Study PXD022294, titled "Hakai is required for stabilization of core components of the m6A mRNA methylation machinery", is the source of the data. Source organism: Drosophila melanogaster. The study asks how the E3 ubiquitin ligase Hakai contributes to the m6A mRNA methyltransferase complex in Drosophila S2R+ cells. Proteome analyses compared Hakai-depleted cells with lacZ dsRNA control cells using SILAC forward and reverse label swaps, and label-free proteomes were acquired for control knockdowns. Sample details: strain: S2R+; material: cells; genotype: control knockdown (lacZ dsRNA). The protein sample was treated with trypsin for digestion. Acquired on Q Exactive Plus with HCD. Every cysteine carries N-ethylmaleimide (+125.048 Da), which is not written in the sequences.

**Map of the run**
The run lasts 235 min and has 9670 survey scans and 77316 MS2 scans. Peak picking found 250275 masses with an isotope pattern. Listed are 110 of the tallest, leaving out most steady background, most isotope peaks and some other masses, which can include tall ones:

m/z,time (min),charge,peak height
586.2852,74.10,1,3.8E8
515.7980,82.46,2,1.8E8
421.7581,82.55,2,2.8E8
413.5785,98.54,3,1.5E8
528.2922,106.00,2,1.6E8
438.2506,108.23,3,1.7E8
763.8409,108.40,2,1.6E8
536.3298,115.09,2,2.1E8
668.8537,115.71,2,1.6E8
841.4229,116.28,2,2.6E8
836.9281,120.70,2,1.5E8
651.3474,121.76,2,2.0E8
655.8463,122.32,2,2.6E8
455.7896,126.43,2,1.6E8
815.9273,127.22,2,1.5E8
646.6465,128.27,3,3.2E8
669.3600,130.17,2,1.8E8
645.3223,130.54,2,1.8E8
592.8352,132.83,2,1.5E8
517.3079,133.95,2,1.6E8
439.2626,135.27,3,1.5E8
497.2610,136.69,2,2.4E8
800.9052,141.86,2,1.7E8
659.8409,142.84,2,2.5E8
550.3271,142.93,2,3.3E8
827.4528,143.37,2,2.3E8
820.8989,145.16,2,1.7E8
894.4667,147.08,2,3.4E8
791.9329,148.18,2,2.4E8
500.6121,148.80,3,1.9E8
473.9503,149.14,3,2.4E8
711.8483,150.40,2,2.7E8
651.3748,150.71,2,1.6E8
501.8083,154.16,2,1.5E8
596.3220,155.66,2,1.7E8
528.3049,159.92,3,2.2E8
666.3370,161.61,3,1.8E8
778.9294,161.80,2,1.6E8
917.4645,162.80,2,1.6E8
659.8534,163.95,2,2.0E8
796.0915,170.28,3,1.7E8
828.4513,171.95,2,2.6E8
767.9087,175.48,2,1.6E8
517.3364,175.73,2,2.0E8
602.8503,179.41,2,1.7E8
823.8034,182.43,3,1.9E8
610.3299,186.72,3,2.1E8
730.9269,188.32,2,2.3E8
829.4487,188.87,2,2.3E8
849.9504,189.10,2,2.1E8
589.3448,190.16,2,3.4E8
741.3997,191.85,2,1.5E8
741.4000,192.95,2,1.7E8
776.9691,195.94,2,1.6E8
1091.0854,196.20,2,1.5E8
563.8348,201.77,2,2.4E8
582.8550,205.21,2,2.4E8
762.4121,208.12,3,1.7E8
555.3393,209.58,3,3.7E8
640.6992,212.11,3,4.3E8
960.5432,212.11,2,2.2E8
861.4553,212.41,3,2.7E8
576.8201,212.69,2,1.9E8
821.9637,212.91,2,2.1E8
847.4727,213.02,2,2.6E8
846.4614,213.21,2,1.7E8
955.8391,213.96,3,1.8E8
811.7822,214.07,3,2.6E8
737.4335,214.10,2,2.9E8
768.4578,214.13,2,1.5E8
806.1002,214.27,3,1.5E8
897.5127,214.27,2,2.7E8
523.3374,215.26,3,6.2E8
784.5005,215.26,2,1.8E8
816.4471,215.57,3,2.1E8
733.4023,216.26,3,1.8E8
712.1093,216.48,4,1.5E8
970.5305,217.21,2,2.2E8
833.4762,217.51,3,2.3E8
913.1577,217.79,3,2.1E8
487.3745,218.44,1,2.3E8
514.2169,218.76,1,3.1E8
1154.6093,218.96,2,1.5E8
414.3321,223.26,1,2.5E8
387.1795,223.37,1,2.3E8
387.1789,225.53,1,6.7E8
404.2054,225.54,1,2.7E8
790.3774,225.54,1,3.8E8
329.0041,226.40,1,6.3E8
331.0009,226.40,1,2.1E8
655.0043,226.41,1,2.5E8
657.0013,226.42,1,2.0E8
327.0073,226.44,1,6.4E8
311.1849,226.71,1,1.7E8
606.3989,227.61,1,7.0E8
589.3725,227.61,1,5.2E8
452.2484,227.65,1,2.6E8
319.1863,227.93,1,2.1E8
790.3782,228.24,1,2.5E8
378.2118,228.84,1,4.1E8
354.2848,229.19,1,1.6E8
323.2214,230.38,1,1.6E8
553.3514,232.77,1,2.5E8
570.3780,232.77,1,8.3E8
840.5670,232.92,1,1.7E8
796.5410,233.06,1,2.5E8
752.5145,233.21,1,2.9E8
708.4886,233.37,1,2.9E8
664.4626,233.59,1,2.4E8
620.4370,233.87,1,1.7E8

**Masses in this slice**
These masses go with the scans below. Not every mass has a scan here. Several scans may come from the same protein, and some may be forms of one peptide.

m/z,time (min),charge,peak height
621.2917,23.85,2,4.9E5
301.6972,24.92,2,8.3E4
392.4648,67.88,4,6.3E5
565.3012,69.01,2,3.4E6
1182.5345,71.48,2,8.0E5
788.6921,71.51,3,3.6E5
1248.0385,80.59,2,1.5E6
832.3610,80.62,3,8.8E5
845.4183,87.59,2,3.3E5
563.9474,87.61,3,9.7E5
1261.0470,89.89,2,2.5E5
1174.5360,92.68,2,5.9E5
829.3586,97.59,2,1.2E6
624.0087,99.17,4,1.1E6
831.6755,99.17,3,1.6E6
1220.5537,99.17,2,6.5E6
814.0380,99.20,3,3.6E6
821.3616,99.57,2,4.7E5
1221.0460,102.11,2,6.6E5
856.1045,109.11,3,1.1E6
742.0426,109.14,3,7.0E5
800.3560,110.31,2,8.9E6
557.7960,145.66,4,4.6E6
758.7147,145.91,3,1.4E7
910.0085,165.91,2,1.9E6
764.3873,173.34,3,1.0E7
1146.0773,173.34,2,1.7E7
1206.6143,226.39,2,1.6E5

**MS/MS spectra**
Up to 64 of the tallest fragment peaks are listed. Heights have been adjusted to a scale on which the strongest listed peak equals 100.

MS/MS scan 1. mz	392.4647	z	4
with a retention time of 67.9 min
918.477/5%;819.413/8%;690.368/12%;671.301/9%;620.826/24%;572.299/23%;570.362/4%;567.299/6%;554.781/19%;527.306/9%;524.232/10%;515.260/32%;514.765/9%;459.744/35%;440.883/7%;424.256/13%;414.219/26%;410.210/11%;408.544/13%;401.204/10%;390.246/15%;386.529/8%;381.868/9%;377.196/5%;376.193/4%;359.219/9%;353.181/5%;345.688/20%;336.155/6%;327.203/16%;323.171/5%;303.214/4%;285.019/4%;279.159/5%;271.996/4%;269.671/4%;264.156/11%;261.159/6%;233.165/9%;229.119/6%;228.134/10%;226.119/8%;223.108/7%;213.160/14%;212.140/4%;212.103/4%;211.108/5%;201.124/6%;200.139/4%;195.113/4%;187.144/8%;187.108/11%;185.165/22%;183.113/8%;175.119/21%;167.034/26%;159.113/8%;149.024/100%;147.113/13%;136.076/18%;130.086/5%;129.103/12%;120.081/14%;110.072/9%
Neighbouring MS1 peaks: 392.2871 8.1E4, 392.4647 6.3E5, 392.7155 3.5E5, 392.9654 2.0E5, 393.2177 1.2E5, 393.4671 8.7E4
Peptide candidates: unassigned

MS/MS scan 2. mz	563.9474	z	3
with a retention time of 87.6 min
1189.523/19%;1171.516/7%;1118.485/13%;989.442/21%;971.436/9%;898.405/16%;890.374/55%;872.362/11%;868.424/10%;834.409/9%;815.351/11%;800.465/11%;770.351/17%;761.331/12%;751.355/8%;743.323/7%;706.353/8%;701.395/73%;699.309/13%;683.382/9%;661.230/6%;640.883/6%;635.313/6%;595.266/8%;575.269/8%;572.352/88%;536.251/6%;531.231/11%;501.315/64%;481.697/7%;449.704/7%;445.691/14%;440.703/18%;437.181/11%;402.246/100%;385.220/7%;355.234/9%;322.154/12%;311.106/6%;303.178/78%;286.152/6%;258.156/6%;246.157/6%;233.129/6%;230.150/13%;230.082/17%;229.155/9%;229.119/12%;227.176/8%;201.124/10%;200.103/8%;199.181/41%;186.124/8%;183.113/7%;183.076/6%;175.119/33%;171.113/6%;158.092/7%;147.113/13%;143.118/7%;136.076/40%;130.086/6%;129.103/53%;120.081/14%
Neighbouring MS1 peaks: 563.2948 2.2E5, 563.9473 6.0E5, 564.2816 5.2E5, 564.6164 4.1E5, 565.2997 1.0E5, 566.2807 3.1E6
Peptide candidates:
1. TKTEDGEEVEAVVGAR | 0.98
Protein: UbiA prenyltransferase domain-containing protein 1 homolog (heix, Q9V3R8)
Fragment matches:
402.246 → y4
572.352 → y6
303.178 → y3
701.395 → y7
501.315 → y5
890.374 → b8
175.119 → y1
989.442 → b9
1189.523 → b11
445.691 → b8^2
230.150 → b2
1118.485 → b10
229.119 → internal EV
761.331 → b7
872.362 → b8-18
437.181 → b8-17^2
800.465 → y8
201.124 → internal EV-28
971.436 → b9-18
683.382 → y7-18
595.266 → b11^2
575.269 → b5
743.323 → b7-18
385.220 → y4-17
1171.516 → b11-18
158.092 → y1-17
143.118 → internal AV-28
171.113 → internal AV
246.157 → y2
286.152 → y3-17

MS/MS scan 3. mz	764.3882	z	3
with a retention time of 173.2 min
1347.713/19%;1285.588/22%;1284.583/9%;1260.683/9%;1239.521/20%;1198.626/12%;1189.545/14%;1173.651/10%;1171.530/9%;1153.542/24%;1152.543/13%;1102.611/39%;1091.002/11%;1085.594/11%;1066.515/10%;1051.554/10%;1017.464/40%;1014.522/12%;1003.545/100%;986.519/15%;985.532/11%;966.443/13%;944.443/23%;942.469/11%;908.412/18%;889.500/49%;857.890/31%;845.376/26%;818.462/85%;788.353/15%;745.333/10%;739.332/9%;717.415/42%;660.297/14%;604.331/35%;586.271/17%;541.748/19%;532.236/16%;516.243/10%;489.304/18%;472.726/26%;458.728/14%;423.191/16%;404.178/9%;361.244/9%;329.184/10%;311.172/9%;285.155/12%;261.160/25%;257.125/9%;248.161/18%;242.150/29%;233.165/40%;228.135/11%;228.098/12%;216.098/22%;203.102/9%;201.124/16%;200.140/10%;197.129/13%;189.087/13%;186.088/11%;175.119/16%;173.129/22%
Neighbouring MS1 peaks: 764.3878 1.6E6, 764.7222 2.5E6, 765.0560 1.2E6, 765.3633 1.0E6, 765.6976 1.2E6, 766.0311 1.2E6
Peptide candidates:
1. STSQQQQGVSSAVNATIDQLTK | 0.99
Protein: Protein lingerer (lig, Q86S05)
Fragment matches:
1003.545 → y9
818.462 → y7
889.500 → y8
717.415 → y6
1102.611 → y10
604.331 → y5
242.150 → internal QL
845.376 → b8
944.443 → b9
216.098 → internal SQ
1347.713 → y13
248.161 → y2
489.304 → y4
532.236 → b5
788.353 → b7
986.519 → y9-17
660.297 → b6
1189.545 → b12
189.087 → b2
285.155 → internal QGV
186.088 → internal QG
985.532 → y9-18
1085.594 → y10-17
1173.651 → y11
1171.530 → b12-18
257.125 → internal QQ
361.244 → y3
404.178 → b4
1260.683 → y12

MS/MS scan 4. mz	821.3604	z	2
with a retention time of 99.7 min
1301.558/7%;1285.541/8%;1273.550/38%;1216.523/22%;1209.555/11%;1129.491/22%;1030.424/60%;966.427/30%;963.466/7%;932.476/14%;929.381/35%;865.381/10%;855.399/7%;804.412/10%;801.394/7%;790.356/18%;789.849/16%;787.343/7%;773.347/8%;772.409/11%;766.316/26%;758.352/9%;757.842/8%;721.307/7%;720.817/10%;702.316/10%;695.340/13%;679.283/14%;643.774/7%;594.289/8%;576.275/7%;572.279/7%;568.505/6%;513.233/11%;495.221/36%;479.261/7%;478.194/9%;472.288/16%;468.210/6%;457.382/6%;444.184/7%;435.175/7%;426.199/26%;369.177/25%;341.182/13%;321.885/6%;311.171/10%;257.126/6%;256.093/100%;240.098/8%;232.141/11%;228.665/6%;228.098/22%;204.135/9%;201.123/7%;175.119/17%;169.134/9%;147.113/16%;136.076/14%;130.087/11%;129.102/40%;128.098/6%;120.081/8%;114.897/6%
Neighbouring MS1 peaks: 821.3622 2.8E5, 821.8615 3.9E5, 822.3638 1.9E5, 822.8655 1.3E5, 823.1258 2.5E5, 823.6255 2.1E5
Peptide candidates:
1. [Delta:H(2)C(2)]-DNLGSVTYSAM[Oxidation]NDGR | 0.90
Protein: Protein lingerer (lig, Q86S05)
Fragment matches:
256.093 → b2
1030.424 → y9
1273.550 → y12
495.221 → b5-18
929.381 → y8
966.427 → y9-64
766.316 → y7
426.199 → b4
369.177 → b3
1216.523 → y11
1129.491 → y10
228.098 → a2
175.119 → y1
136.076 → imm(Y)
679.283 → y6
695.340 → b7-18
341.182 → a3
232.141 → y2
513.233 → b5
1209.555 → y12-64
702.316 → y7-64
865.381 → y8-64
594.289 → b6-18
201.123 → internal VT
444.184 → y4-17

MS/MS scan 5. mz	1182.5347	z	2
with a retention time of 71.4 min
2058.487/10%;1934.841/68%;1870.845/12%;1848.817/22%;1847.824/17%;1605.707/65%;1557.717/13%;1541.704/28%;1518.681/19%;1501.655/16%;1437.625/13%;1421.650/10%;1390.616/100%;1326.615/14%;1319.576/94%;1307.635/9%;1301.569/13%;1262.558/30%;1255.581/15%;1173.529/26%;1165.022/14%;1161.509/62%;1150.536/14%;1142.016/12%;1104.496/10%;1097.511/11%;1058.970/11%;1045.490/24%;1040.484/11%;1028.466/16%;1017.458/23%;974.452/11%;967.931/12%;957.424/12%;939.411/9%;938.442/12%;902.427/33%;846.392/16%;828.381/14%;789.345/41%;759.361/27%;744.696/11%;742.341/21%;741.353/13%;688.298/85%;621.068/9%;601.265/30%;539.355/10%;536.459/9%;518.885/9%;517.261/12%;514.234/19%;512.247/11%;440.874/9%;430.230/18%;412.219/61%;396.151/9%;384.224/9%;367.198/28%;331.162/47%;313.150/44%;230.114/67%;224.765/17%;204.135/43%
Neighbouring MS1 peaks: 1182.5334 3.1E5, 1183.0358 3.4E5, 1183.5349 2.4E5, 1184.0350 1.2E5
Peptide candidates:
1. TQTVSNQSQAGTGSDLTSSM[Oxidation]YGK | 0.99
Protein: Protein lingerer (lig, Q86S05)
Fragment matches:
1390.616 → y14
1319.576 → y13
688.298 → y6
1934.841 → y19
230.114 → b2
1605.707 → y16
1161.509 → y11
412.219 → b4-18
331.162 → b3
313.150 → b3-18
204.135 → y2
789.345 → y7
902.427 → y8
601.265 → y5
1262.558 → y12
367.198 → y3
1541.704 → y16-64
759.361 → b7
1173.529 → precursor-18^2
1045.490 → b10
1017.458 → y9
1848.817 → y18 M+1
742.341 → b7-17
514.234 → y4
1518.681 → y15
430.230 → b4
1847.824 → y18
1028.466 → b10-17
846.392 → b8
1501.655 → y15-17
1255.581 → y13-64
828.381 → b8-18
1326.615 → y14-64
1150.536 → precursor-64^2
741.353 → b7-18
1557.717 → b16-18
1301.569 → y13-18
1870.845 → y19-64
967.931 → y19^2
957.424 → b9-17
517.261 → b5
1058.970 → y21-18^2
1040.484 → y10-64
974.452 → b9
1097.511 → y11-64
1104.496 → y10

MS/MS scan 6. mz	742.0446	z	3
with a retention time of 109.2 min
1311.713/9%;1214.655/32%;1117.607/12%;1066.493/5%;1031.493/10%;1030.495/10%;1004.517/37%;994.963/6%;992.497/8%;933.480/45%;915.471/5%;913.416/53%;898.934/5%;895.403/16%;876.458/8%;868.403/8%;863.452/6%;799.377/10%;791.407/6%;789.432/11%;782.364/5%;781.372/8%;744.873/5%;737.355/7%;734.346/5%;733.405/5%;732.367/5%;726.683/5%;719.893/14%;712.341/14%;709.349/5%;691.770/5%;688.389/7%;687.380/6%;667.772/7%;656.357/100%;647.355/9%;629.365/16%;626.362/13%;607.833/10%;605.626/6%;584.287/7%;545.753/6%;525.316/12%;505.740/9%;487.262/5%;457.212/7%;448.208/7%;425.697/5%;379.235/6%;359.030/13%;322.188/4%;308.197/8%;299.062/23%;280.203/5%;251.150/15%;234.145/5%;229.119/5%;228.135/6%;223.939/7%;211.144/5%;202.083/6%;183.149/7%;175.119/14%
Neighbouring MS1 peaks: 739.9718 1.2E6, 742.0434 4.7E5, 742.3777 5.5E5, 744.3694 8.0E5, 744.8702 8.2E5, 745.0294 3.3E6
Peptide candidates: no confident match

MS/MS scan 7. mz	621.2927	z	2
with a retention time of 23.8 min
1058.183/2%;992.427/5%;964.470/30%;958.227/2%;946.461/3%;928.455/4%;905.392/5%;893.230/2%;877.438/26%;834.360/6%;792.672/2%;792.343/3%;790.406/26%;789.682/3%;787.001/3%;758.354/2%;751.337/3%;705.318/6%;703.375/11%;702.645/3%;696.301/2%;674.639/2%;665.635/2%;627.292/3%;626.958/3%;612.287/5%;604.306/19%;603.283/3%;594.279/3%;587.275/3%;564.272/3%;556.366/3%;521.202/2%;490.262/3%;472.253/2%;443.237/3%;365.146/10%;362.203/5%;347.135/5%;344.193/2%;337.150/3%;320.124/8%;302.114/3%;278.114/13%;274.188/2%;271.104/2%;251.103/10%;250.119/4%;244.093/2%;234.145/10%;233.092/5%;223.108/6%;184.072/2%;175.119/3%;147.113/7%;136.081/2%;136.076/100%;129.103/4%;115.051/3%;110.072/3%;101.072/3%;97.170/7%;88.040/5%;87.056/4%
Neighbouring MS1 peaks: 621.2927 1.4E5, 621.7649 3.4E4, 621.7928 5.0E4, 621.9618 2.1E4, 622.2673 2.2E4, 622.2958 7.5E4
Peptide candidates:
1. GGYSSSVNQQSK | 0.99
Protein: Protein lingerer (lig, Q86S05)
Fragment matches:
136.076 → imm(Y)
964.470 → y9
790.406 → y7
877.438 → y8
604.306 → y5
278.114 → b3
703.375 → y6
251.103 → internal YS
234.145 → y2
365.146 → b4
147.113 → y1
223.108 → internal YS-28
612.287 → precursor-18^2
362.203 → y3
233.092 → internal YS-18
347.135 → b4-18
129.103 → y1-18
87.056 → a2
250.119 → a3
101.072 → imm(Q)
337.150 → a4
115.051 → b2
587.275 → y5-17
490.262 → y4
946.461 → y9-18
564.272 → y10^2
521.202 → b6-18
344.193 → y3-18
472.253 → y4-18

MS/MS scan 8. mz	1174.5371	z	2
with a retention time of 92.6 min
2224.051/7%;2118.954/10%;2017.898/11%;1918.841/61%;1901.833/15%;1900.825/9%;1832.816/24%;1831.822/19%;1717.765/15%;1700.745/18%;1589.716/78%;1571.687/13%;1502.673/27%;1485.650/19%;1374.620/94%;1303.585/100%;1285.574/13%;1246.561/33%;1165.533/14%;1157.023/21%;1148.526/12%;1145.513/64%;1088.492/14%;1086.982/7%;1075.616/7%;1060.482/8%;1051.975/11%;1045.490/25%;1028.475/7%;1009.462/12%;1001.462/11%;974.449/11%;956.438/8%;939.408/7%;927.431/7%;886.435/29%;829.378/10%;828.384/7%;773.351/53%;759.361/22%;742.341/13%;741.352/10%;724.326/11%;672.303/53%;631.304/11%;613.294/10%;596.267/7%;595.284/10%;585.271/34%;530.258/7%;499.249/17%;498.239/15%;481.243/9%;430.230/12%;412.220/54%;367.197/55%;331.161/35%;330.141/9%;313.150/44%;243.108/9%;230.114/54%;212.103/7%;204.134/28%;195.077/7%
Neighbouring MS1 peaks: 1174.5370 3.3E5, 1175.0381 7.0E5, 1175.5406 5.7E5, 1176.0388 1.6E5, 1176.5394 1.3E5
Relative to scan 5, the neutral mass is about 16.00 Da lighter. Shared peaks include that scan's b2, b3, b4, b7, b9, b10, y2 and y3. Shifted by that mass: that scan's y4 to 498.239, y5 to 585.271, y6 to 672.303, y7 to 773.351, y8 to 886.435.
Peptide candidates:
1. TQTVSNQSQAGTGSDLTSSMYGK | 0.99
Protein: Protein lingerer (lig, Q86S05)
Fragment matches:
1303.585 → y13
1374.620 → y14
1589.716 → y16
1145.513 → y11
1918.841 → y19
367.197 → y3
230.114 → b2
412.220 → b4-18
672.303 → y6
773.351 → y7
313.150 → b3-18
331.161 → b3
585.271 → y5
1246.561 → y12
886.435 → y8
204.134 → y2
1502.673 → y15
1045.490 → b10
1832.816 → b19-18
759.361 → b7
1831.822 → y18
1485.650 → y15-17
1700.745 → y17-17
499.249 → b5-18
498.239 → y4
1717.765 → y17
1901.833 → y19-17
1165.533 → precursor-18^2
1088.492 → y10
742.341 → b7-17
1285.574 → y13-18
1571.687 → y16-18
430.230 → b4
1009.462 → y20^2
631.304 → b6
974.449 → b9
1001.462 → y9
2017.898 → y20
613.294 → b6-18
741.352 → b7-18
2118.954 → y21
243.108 → internal NQ
330.141 → internal SNQ
1900.825 → y19-18
956.438 → b9-18
828.384 → b8-18
212.103 → b2-18

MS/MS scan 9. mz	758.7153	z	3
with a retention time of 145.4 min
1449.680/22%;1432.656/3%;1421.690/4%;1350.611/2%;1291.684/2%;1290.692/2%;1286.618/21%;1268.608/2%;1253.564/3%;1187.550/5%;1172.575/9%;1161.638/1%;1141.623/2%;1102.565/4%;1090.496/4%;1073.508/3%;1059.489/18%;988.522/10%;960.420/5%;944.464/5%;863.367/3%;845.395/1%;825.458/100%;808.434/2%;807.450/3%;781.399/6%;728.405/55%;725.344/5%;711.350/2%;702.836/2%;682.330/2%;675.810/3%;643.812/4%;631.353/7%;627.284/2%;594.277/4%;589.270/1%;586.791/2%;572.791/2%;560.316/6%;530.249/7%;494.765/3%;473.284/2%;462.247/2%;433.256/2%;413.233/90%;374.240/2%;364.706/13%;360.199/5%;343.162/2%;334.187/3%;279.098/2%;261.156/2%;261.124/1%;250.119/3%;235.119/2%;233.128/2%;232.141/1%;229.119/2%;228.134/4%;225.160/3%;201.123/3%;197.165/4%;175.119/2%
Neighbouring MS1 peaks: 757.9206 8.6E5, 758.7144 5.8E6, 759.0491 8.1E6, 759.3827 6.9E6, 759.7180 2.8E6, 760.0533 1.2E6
Peptide candidates:
1. VPHVQGYYDLNYPPASLGAGR | 0.99
Protein: Protein lingerer (lig, Q86S05)
Fragment matches:
825.458 → y9
413.233 → y9^2
728.405 → y8
1449.680 → b12
1286.618 → b11
1059.489 → b9
364.706 → y8^2
988.522 → y10
1172.575 → b10
530.249 → b9^2
631.353 → y7
560.316 → y6
781.399 → b7
725.344 → b12^2
360.199 → y4
944.464 → b8
228.134 → internal VQ
643.812 → b11^2
1102.565 → y11
1421.690 → a12
494.765 → y10^2
1432.656 → b12-17
201.123 → internal SL
807.450 → y9-18
334.187 → b3
473.284 → y5
462.247 → internal PHVQ
808.434 → y9-17
235.119 → internal PH
682.330 → internal PHVQGY
433.256 → b4
233.128 → internal YP-28
279.098 → internal YD
229.119 → internal DL
175.119 → y1
1268.608 → b11-18
343.162 → internal DLN
586.791 → b10^2
261.124 → internal YP
232.141 → y2

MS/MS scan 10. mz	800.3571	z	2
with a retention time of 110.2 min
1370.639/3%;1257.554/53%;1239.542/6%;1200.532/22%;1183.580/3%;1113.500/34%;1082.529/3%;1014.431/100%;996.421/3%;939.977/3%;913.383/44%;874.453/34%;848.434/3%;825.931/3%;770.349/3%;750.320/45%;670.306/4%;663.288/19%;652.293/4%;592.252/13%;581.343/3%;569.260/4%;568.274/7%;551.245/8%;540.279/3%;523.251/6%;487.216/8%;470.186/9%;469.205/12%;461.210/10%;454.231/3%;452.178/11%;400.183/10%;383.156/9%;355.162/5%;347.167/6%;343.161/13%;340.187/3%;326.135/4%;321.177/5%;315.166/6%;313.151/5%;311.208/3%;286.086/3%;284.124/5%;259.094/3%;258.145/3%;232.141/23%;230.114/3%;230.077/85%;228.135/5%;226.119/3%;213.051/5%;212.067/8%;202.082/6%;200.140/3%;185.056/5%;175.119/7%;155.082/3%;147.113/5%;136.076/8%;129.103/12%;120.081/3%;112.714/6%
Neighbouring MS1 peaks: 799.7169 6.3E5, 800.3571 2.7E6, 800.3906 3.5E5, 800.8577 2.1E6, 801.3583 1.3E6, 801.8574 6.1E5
Peptide candidates:
1. DNLGSVTYSAMNDGR | 0.99
Protein: Protein lingerer (lig, Q86S05)
Fragment matches:
1014.431 → y9
230.077 → b2
1257.554 → y12
750.320 → y7
913.383 → y8
1113.500 → y10
232.141 → y2
1200.532 → y11
663.288 → y6
343.161 → b3
592.252 → y5
469.205 → b5-18
461.210 → y4
400.183 → b4
383.156 → b4-17
470.186 → b5-17
487.216 → b5
212.067 → b2-18
136.076 → imm(Y)
175.119 → y1
568.274 → b6-18
315.166 → a3
202.082 → a2
347.167 → y3
1239.542 → y12-18
213.051 → b2-17
228.135 → internal NL
569.260 → b6-17
326.135 → b3-17
670.306 → b7-17
996.421 → y9-18
1370.639 → y13
258.145 → internal LGS
200.140 → internal NL-28

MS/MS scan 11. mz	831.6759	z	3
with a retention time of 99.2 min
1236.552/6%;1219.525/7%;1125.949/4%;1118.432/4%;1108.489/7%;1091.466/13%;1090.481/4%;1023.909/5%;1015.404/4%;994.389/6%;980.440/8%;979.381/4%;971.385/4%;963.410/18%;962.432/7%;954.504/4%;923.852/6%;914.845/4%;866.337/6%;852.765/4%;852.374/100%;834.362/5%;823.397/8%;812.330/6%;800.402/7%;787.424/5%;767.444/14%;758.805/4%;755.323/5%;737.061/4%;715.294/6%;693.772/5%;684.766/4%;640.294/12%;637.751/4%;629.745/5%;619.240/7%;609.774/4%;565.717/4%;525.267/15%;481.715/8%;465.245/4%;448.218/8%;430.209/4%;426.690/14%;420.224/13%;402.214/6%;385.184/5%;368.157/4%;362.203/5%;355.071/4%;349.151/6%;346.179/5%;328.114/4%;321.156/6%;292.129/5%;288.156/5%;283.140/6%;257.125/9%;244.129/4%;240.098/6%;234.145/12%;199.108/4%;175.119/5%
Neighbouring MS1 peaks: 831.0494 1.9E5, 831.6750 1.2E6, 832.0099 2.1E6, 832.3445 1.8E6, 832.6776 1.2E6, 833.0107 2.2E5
Peptide candidates:
1. VGSGFSIDGQQQQQQPDDYQSK with an iron(III) ion in place of three protons (+52.911 Da) (unlocalised) | 0.90
Protein: Protein lingerer (lig, Q86S05)
Fragment matches:
852.374 → y7
963.410 → y8-17
525.267 → y4
426.690 → y7^2
420.224 → a5
1091.466 → y9-17
640.294 → y5
234.145 → y2
257.125 → internal QQ
980.440 → y8
481.715 → y8-18^2
448.218 → b5
619.240 → internal PDDYQ
1108.489 → y9
1219.525 → y10-17
1236.552 → y10
349.151 → internal GSGF
283.140 → b4-18
362.203 → y3
834.362 → y7-18
292.129 → internal YQ
385.184 → internal QQQ
755.323 → y6
244.129 → b3
609.774 → y10-18^2
328.114 → internal PDD
430.209 → b5-18
1090.481 → y9-18

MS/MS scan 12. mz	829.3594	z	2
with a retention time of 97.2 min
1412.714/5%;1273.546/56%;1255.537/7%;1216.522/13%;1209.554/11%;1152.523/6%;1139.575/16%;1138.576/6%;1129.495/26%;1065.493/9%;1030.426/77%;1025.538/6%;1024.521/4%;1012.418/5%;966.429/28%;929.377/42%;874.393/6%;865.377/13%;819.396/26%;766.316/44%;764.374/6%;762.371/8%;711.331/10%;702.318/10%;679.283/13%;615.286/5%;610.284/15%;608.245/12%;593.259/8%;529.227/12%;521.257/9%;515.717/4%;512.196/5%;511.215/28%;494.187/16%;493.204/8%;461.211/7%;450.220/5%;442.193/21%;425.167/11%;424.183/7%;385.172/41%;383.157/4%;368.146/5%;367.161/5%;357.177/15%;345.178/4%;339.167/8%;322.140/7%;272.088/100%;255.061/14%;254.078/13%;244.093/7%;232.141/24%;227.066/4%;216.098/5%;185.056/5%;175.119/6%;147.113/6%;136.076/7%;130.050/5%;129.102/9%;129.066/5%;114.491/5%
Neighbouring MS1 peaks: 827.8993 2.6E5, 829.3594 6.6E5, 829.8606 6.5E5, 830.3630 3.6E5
Peptide candidates:
1. [Acetyl]-DNLGSVTYSAM[Oxidation]NDGR | 0.45
2. another sequence or form | 0.55
Protein: Protein lingerer (lig, Q86S05), if the peptide is right
Fragment matches:
272.088 → b2
1030.426 → y9
1273.546 → y12
766.316 → y7
929.377 → y8
385.172 → b3
511.215 → b5-18
966.429 → y9-64
1129.495 → y10
232.141 → y2
442.193 → b4
357.177 → a3
610.284 → b6-18
255.061 → b2-17
254.078 → b2-18
679.283 → y6
865.377 → y8-64
1216.522 → y11
529.227 → b5
608.245 → y5
1209.554 → y12-64
425.167 → b4-17
702.318 → y7-64
711.331 → b7-18
1065.493 → y10-64
461.211 → y4
424.183 → b4-18
244.093 → a2
322.140 → internal YSA
136.076 → imm(Y)
1255.537 → y12-18
175.119 → y1
1152.523 → y11-64
874.393 → b8-18
615.286 → y6-64
512.196 → b5-17
367.161 → b3-18
368.146 → b3-17
130.050 → a1
1012.418 → y9-18
515.717 → y9^2
345.178 → internal GSVT

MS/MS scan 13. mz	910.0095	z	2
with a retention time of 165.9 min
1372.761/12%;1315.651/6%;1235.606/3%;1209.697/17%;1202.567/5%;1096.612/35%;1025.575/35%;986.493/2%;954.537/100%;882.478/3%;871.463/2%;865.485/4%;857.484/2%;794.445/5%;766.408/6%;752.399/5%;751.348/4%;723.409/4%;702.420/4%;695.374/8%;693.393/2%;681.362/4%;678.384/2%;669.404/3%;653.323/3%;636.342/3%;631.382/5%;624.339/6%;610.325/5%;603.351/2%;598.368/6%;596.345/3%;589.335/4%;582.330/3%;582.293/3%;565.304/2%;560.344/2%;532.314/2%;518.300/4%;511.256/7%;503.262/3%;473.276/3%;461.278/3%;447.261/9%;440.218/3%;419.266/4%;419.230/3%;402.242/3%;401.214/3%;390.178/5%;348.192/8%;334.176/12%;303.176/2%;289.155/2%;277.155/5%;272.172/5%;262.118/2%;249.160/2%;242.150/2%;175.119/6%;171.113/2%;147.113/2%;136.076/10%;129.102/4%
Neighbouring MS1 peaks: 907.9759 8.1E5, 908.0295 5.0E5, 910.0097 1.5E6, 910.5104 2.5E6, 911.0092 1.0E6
Peptide candidates:
1. VAYLYLAAPSTAPVVQR | 0.99
Protein: V-type proton ATPase subunit S1 (VhaAC45, Q7JR49)
Fragment matches:
954.537 → y9
1096.612 → y11
1025.575 → y10
1209.697 → y12
334.176 → b3
1372.761 → y13
136.076 → imm(Y)
447.261 → b4
348.192 → internal AYL
511.256 → internal AYLY
598.368 → y5
175.119 → y1
794.445 → b7
610.325 → b5
277.155 → internal YL
723.409 → b6
865.485 → b8
419.266 → a4
440.218 → internal YLY
461.278 → internal LYLA
582.330 → a5
419.230 → internal YLAA
669.404 → y6
402.242 → y3
596.345 → y12-18^2
171.113 → b2
303.176 → y2
857.484 → y8
249.160 → internal YL-28

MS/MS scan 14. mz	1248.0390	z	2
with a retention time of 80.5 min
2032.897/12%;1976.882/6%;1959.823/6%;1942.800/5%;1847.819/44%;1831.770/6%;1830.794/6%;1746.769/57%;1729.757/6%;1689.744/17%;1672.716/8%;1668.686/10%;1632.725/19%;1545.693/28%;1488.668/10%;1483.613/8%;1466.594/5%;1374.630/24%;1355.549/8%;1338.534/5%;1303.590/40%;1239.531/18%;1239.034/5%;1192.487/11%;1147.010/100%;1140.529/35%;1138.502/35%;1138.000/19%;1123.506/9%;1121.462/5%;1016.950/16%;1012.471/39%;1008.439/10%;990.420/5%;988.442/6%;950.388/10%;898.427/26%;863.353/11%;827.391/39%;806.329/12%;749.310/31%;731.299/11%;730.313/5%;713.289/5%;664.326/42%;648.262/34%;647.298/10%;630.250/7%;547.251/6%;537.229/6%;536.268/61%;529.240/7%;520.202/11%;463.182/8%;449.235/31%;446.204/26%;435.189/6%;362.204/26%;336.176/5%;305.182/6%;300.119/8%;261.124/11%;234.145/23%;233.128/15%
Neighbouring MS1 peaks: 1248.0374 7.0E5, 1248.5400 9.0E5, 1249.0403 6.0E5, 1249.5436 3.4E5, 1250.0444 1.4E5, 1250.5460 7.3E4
Peptide candidates:
1. SDPYGQTGGSGNAYQNAYQSSGASK | 0.99
Protein: Protein lingerer (lig, Q86S05)
Fragment matches:
1147.010 → y23^2
536.268 → y6
1746.769 → y18
1847.819 → y19
664.326 → y7
1303.590 → y12
827.391 → y8
1012.471 → y10
1138.502 → y23-17^2
1140.529 → y11
648.262 → b6
749.310 → b7
449.235 → y5
1545.693 → y15
898.427 → y9
446.204 → internal PYGQ
362.204 → y4
1374.630 → y13
234.145 → y2
1632.725 → y16
1138.000 → y23-18^2
1239.531 → precursor-17^2
1689.744 → y17
1016.950 → y21^2
233.128 → internal PY-28
806.329 → b8
2032.897 → y21
863.353 → b9
520.202 → b5
731.299 → b7-18
261.124 → internal PY
1192.487 → b13
647.298 → y7-17
1668.686 → b17
950.388 → b10
1008.439 → y21-17^2
1488.668 → y14
1123.506 → y11-17
300.119 → b3
463.182 → b4
1483.613 → b15
1355.549 → b14
1672.716 → y17-17
630.250 → b6-18
547.251 → internal PYGQT
1729.757 → y18-17
1959.823 → b19
988.442 → y20^2
1830.794 → y19-17
305.182 → y3
435.189 → a4
1338.534 → b14-17
1239.034 → precursor-18^2
1942.800 → b19-17
1466.594 → b15-17

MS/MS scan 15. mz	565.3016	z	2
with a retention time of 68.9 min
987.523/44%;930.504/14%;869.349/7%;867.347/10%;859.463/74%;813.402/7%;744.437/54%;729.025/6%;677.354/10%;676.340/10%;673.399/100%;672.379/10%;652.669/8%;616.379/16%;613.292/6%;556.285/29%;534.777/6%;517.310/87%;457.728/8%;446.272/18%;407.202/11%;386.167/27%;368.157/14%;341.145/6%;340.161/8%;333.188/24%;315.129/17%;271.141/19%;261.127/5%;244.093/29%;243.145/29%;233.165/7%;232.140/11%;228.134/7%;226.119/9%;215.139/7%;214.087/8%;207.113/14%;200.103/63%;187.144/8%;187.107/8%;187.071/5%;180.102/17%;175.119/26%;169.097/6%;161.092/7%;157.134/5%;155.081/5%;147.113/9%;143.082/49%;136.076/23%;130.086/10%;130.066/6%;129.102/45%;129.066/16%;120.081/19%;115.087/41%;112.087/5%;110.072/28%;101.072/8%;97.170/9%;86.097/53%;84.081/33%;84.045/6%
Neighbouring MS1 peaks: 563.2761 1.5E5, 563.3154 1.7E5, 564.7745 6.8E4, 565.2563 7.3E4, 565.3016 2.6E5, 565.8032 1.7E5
Peptide candidates:
1. AAGADAGVALTGR | 0.99
Protein: UbiA prenyltransferase domain-containing protein 1 homolog (heix, Q9V3R8)
Fragment matches:
673.399 → y7
517.310 → y5
859.463 → y9
200.103 → b3
744.437 → y8
86.097 → imm(L/I)
143.082 → b2
987.523 → y11
115.087 → a2
243.145 → a4
244.093 → internal GAD
386.167 → b5
175.119 → y1
333.188 → y3
271.141 → b4
446.272 → y4
315.129 → internal AGAD
616.379 → y6
129.066 → internal AG
930.504 → y10
368.157 → b5-18
232.140 → y2
187.144 → internal LT-28
101.072 → internal AG-28
228.134 → internal AGV
215.139 → internal LT
613.292 → b8
187.071 → internal AD
112.087 → imm(R-17)

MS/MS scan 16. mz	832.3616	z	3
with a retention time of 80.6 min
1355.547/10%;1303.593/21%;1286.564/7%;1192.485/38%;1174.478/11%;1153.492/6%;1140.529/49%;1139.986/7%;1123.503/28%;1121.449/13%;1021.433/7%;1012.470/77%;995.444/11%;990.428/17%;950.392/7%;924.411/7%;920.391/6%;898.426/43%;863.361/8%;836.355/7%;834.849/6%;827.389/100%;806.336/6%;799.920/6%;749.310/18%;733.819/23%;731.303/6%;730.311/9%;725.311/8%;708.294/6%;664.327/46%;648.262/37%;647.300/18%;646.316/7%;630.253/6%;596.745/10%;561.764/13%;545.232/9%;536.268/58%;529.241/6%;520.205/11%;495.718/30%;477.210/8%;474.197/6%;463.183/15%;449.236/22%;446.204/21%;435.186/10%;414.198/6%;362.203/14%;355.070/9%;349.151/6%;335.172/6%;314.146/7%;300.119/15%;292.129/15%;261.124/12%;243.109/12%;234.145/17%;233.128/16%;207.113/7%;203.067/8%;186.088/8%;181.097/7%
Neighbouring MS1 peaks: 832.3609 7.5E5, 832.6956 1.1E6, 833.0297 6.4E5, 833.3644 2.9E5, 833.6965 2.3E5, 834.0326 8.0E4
Same neutral mass as scan 14, at another charge and at about the same time. Recurring here: that scan's y5, y6, y7, y8, y9, y10, y11 and y12.
Peptide candidates:
1. SDPYGQTGGSGNAYQNAYQSSGASK | 0.99
Protein: Protein lingerer (lig, Q86S05)
Fragment matches:
827.389 → y8
1012.470 → y10
536.268 → y6
1140.529 → y11
664.327 → y7
898.426 → y9
1192.485 → b13
648.262 → b6
1123.503 → y11-17
449.236 → y5
1303.593 → y12
446.204 → internal PYGQ
749.310 → b7
647.300 → y7-17
234.145 → y2
233.128 → internal PY-28
300.119 → b3
292.129 → internal YQ
463.183 → b4
362.203 → y4
561.764 → y11-18^2
1121.449 → b12
261.124 → internal PY
243.109 → internal QN
995.444 → y10-17
520.205 → b5
1174.478 → b13-18
435.186 → a4
1355.547 → b14
203.067 → b2
186.088 → internal GQ
477.210 → internal NAYQ
863.361 → b9
1286.564 → y12-17
950.392 → b10
314.146 → internal QNA
646.316 → y7-18
924.411 → y19^2
731.303 → b7-18
349.151 → internal YGQ
414.198 → y8^2
630.253 → b6-18
806.336 → b8

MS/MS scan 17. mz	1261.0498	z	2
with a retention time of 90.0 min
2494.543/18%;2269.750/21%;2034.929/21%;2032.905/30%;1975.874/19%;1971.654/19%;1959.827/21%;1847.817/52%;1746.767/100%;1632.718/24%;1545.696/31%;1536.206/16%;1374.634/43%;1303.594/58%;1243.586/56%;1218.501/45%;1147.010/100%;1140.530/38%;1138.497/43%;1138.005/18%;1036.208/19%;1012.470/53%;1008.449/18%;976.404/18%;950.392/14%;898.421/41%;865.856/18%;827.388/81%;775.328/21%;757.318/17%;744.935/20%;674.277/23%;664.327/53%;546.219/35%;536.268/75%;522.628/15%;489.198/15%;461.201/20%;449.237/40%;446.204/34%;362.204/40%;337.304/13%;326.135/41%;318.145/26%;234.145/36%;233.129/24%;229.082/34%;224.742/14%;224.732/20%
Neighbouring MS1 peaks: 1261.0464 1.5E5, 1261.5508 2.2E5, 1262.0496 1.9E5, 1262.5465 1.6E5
Against scan 14, this peptide measures about 26.02 Da heavier. Recurring here: that scan's y12, y13, y15, y16, y18, y19, y21 and y23^2. Shifted by that mass: scan 14's b3 to 326.135, b4 to 489.198, b5 to 546.219, b6 to 674.277, b7 to 775.328.
Peptide candidates:
1. [Delta:H(2)C(2)]-SDPYGQTGGSGNAYQNAYQSSGASK | 0.90
Protein: Protein lingerer (lig, Q86S05)
Fragment matches:
1147.010 → y23^2
1746.767 → y18
827.388 → y8
536.268 → y6
1303.594 → y12
664.327 → y7
1012.470 → y10
1847.817 → y19
1218.501 → b13
1374.634 → y13
1138.497 → y23-17^2
898.421 → y9
326.135 → b3
362.204 → y4
449.237 → y5
1140.530 → y11
234.145 → y2
546.219 → b5
446.204 → internal PYGQ
229.082 → b2
1545.696 → y15
2032.905 → y21
318.145 → internal PYG
1632.718 → y16
674.277 → b6
775.328 → b7
461.201 → a4
1975.874 → y20
976.404 → b10
1138.005 → y23-18^2
757.318 → b7-18
489.198 → b4

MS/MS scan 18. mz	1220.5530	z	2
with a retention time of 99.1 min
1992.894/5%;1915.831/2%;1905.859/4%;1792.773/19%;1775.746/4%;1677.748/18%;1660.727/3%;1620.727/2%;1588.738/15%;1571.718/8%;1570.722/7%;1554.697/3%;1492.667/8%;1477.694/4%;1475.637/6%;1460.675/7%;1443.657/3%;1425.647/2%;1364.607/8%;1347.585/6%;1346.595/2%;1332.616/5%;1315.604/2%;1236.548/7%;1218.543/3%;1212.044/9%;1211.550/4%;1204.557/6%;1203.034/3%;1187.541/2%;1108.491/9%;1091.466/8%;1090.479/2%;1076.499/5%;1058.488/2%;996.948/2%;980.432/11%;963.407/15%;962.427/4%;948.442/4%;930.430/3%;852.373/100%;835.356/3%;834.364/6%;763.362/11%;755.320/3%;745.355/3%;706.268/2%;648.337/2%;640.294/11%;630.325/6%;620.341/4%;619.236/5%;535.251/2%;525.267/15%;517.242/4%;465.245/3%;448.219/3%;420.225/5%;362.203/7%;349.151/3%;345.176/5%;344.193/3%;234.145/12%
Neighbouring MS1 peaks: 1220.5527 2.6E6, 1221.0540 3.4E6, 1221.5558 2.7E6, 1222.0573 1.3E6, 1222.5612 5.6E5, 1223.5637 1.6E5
Compared with scan 11, the neutral mass is about 52.91 Da lighter. The peaks in common include that scan's y3, y4, y5, y6, y7, y8, y9 and y10.
Peptide candidates:
1. VGSGFSIDGQQQQQQPDDYQSK | 0.98
Protein: Protein lingerer (lig, Q86S05)
Fragment matches:
852.373 → y7
1792.773 → y15
1677.748 → y14
1588.738 → b15
963.407 → y8-17
525.267 → y4
234.145 → y2
640.294 → y5
980.432 → y8
763.362 → b8
1212.044 → precursor-17^2
1108.491 → y9
1364.607 → y11
1571.718 → b15-17
1492.667 → y12
1091.466 → y9-17
1460.675 → b14
1236.548 → y10
1570.722 → b15-18
362.203 → y3
630.325 → b7-18
1204.557 → b12
1475.637 → y12-17
1347.585 → y11-17
834.364 → y7-18
1992.894 → y17
1076.499 → b11
1332.616 → b13
619.236 → internal PDDYQ
345.176 → y3-17
420.225 → a5
620.341 → a7
1211.550 → precursor-18^2
1775.746 → y15-17
1905.859 → y16
948.442 → b10
962.427 → y8-18
517.242 → b6-18
448.219 → b5
930.430 → b10-18
745.355 → b8-18
755.320 → y6
344.193 → y3-18
349.151 → internal GSGF
1660.727 → y14-17
1218.543 → y10-18
1443.657 → b14-17
535.251 → b6
1187.541 → b12-17
1090.479 → y9-18
1346.595 → y11-18
1620.727 → y13
648.337 → b7
1058.488 → b11-18
706.268 → internal PDDYQS
996.948 → y17^2
1915.831 → b18

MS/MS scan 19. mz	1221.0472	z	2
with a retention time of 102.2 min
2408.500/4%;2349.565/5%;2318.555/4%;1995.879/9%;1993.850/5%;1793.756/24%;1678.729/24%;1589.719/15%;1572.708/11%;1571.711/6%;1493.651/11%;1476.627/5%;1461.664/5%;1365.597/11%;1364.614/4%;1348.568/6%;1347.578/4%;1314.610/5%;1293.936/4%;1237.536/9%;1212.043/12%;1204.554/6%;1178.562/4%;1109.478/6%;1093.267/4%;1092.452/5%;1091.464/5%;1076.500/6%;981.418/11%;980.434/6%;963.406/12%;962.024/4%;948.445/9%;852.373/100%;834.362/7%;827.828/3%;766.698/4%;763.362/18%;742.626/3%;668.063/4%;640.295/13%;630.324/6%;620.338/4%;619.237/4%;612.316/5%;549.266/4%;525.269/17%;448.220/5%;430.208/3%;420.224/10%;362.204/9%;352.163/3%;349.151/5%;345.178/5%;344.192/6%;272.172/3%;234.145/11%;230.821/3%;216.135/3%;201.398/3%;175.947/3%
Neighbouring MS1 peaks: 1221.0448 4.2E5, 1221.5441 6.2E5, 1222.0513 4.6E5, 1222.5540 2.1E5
Relative to scan 18, this peptide measures about 0.99 Da heavier. The peaks in common include scan 18's b10, b11, b12, y2, y3, y4, y5 and y7. Shifted by that mass: that scan's b15 to 1589.719, y8 to 981.418, y9 to 1109.478, y10 to 1237.536, y11 to 1365.597.
Peptide candidates:
1. VGSGFSIDGQQQQQQ[Deamidated]PDDYQSK | 0.50
2. VGSGFSIDGQQQQQ[Deamidated]QPDDYQSK | 0.45
The peaks do not settle the modification site.
Protein: Protein lingerer (lig, Q86S05)
Fragment matches, assuming the first:
852.373 → y7
1793.756 → y15
1678.729 → y14
763.362 → b8
525.269 → y4
1589.719 → b15
640.295 → y5
1212.043 → precursor-18^2
963.406 → y8-18
234.145 → y2
1572.708 → b15-17
1493.651 → y12
1365.597 → y11
981.418 → y8
420.224 → a5
1237.536 → y10
362.204 → y3
948.445 → b10
834.362 → y7-18
1076.500 → b11
1348.568 → y11-17
630.324 → b7-18
1571.711 → b15-18
1109.478 → y9
344.192 → y3-18
1204.554 → b12
1092.452 → y9-17
1476.627 → y12-17
1314.610 → b13-18
448.220 → b5
1091.464 → y9-18
349.151 → internal GSGF
345.178 → y3-17
1347.578 → y11-18
619.237 → internal PDDYQ
430.208 → b5-18
216.135 → a3

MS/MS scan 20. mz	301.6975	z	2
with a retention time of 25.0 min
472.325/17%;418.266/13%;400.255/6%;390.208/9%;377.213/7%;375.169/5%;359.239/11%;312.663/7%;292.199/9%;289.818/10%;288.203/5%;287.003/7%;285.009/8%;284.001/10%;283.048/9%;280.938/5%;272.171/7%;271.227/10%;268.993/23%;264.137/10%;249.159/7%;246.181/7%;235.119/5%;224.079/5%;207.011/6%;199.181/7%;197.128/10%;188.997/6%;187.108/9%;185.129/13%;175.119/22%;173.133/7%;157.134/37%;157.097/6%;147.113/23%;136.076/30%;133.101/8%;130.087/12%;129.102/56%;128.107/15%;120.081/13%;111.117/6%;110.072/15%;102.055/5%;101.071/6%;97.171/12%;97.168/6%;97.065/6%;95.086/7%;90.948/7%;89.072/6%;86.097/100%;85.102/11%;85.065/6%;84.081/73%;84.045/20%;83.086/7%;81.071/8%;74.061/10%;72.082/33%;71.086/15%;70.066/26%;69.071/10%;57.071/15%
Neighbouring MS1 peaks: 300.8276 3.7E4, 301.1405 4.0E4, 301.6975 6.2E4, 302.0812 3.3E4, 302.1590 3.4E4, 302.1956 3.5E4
Peptide candidates: unidentified

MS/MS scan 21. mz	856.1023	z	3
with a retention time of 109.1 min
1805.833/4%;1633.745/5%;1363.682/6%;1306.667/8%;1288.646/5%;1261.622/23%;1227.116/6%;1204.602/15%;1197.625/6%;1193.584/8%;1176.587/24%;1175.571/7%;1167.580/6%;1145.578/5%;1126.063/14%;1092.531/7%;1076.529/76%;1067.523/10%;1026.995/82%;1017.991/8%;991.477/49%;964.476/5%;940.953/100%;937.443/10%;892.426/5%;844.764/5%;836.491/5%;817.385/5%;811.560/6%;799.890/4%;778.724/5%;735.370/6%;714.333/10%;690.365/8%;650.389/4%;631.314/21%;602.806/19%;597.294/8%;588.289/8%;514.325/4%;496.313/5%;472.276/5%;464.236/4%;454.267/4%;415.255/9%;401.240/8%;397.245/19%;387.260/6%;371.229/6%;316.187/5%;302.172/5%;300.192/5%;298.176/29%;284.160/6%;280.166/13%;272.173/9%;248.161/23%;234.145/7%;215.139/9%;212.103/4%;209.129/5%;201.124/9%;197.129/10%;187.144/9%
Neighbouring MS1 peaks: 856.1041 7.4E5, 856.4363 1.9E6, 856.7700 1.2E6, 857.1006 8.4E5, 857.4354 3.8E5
Peptide candidates:
1. ITTVVATPGQGTDRVQEVSYTDTK | 0.99
Protein: Protein kinase shaggy (sgg, P18431)
Fragment matches:
940.953 → y17^2
1026.995 → y19^2
1076.529 → y20^2
991.477 → y18^2
298.176 → b3-18
1176.587 → y22^2
248.161 → y2
397.245 → b4-18
1126.063 → y21^2
197.129 → b2-18
714.333 → y6
1067.523 → y20-18^2
201.124 → internal TV
215.139 → b2
415.255 → b4
187.144 → a2
1017.991 → y19-18^2
401.240 → internal TTVV
690.365 → b14-18^2
1167.580 → y22-18^2
371.229 → internal TVVA
387.260 → a4
284.160 → internal TTV-18
1227.116 → y23^2
300.192 → internal TVV
316.187 → b3
892.426 → y16^2
496.313 → b5-18
302.172 → internal TTV
464.236 → y4
799.890 → y14^2
514.325 → b5

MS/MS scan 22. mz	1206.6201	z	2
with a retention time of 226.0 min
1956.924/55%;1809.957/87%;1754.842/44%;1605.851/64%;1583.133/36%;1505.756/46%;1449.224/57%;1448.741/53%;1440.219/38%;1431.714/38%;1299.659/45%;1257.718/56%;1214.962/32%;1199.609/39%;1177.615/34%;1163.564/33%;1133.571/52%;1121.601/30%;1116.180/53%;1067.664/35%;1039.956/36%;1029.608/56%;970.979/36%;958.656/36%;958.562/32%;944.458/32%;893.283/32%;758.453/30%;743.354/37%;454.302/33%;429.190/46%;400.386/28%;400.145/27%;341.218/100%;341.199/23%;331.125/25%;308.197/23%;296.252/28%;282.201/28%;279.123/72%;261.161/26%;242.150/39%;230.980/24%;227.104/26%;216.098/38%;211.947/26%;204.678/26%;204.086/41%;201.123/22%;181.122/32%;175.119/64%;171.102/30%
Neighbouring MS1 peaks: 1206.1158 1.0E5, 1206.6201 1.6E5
Peptide candidates: no confident match

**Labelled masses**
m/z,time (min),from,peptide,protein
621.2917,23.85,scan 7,GGYSSSVNQQSK,lig
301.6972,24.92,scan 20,unknown,-
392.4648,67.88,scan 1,unknown,-
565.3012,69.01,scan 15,AAGADAGVALTGR,heix
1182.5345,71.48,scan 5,TQTVSNQSQAGTGSDLTSSM[Oxidation]YGK,lig
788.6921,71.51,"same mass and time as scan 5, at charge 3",TQTVSNQSQAGTGSDLTSSM[Oxidation]YGK,lig
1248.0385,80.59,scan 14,SDPYGQTGGSGNAYQNAYQSSGASK,lig
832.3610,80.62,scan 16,SDPYGQTGGSGNAYQNAYQSSGASK,lig
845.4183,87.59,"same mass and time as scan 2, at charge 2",TKTEDGEEVEAVVGAR,heix
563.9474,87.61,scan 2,TKTEDGEEVEAVVGAR,heix
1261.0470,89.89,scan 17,[Delta:H(2)C(2)]-SDPYGQTGGSGNAYQNAYQSSGASK,lig
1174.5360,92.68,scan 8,TQTVSNQSQAGTGSDLTSSMYGK,lig
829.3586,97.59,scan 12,[Acetyl]-DNLGSVTYSAM[Oxidation]NDGR (only a guess),"lig, if the peptide is right"
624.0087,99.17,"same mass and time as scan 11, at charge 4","VGSGFSIDGQQQQQQPDDYQSK plus an iron(III) ion in place of three protons (+52.911 Da), site not determined",lig
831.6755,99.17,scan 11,VGSGFSIDGQQQQQQPDDYQSK with an iron(III) ion in place of three protons (+52.911 Da); the site is not settled,lig
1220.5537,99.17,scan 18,VGSGFSIDGQQQQQQPDDYQSK,lig
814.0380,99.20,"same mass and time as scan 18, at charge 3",VGSGFSIDGQQQQQQPDDYQSK,lig
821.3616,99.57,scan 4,[Delta:H(2)C(2)]-DNLGSVTYSAM[Oxidation]NDGR,lig
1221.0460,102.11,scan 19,VGSGFSIDGQQQQQQ[Deamidated]PDDYQSK (site uncertain),lig
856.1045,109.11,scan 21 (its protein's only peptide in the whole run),ITTVVATPGQGTDRVQEVSYTDTK,sgg (rests on one peptide)
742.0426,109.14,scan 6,unknown,-
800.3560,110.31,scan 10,DNLGSVTYSAMNDGR,lig
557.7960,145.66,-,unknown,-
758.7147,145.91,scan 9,VPHVQGYYDLNYPPASLGAGR,lig
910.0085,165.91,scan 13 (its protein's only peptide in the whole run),VAYLYLAAPSTAPVVQR,VhaAC45 (rests on one peptide)
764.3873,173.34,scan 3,STSQQQQGVSSAVNATIDQLTK,lig
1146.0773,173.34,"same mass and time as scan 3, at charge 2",STSQQQQGVSSAVNATIDQLTK,lig
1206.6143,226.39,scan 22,unknown,-

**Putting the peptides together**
- Scans 2 and 15: 2 peptides of UbiA prenyltransferase domain-containing protein 1 homolog (heix, Q9V3R8). These scans cover residues 19-47 of its 359 residues.
- Scans 3, 4, 5, 7, 8, 9, 10, 11, 14, 16, 17, 18 and 19: 7 peptides of Protein lingerer (lig, Q86S05). These scans cover residues 620-641, 672-718, 1075-1110 and 1205-1239 of its 1375 residues. Scan 12 may belong here too.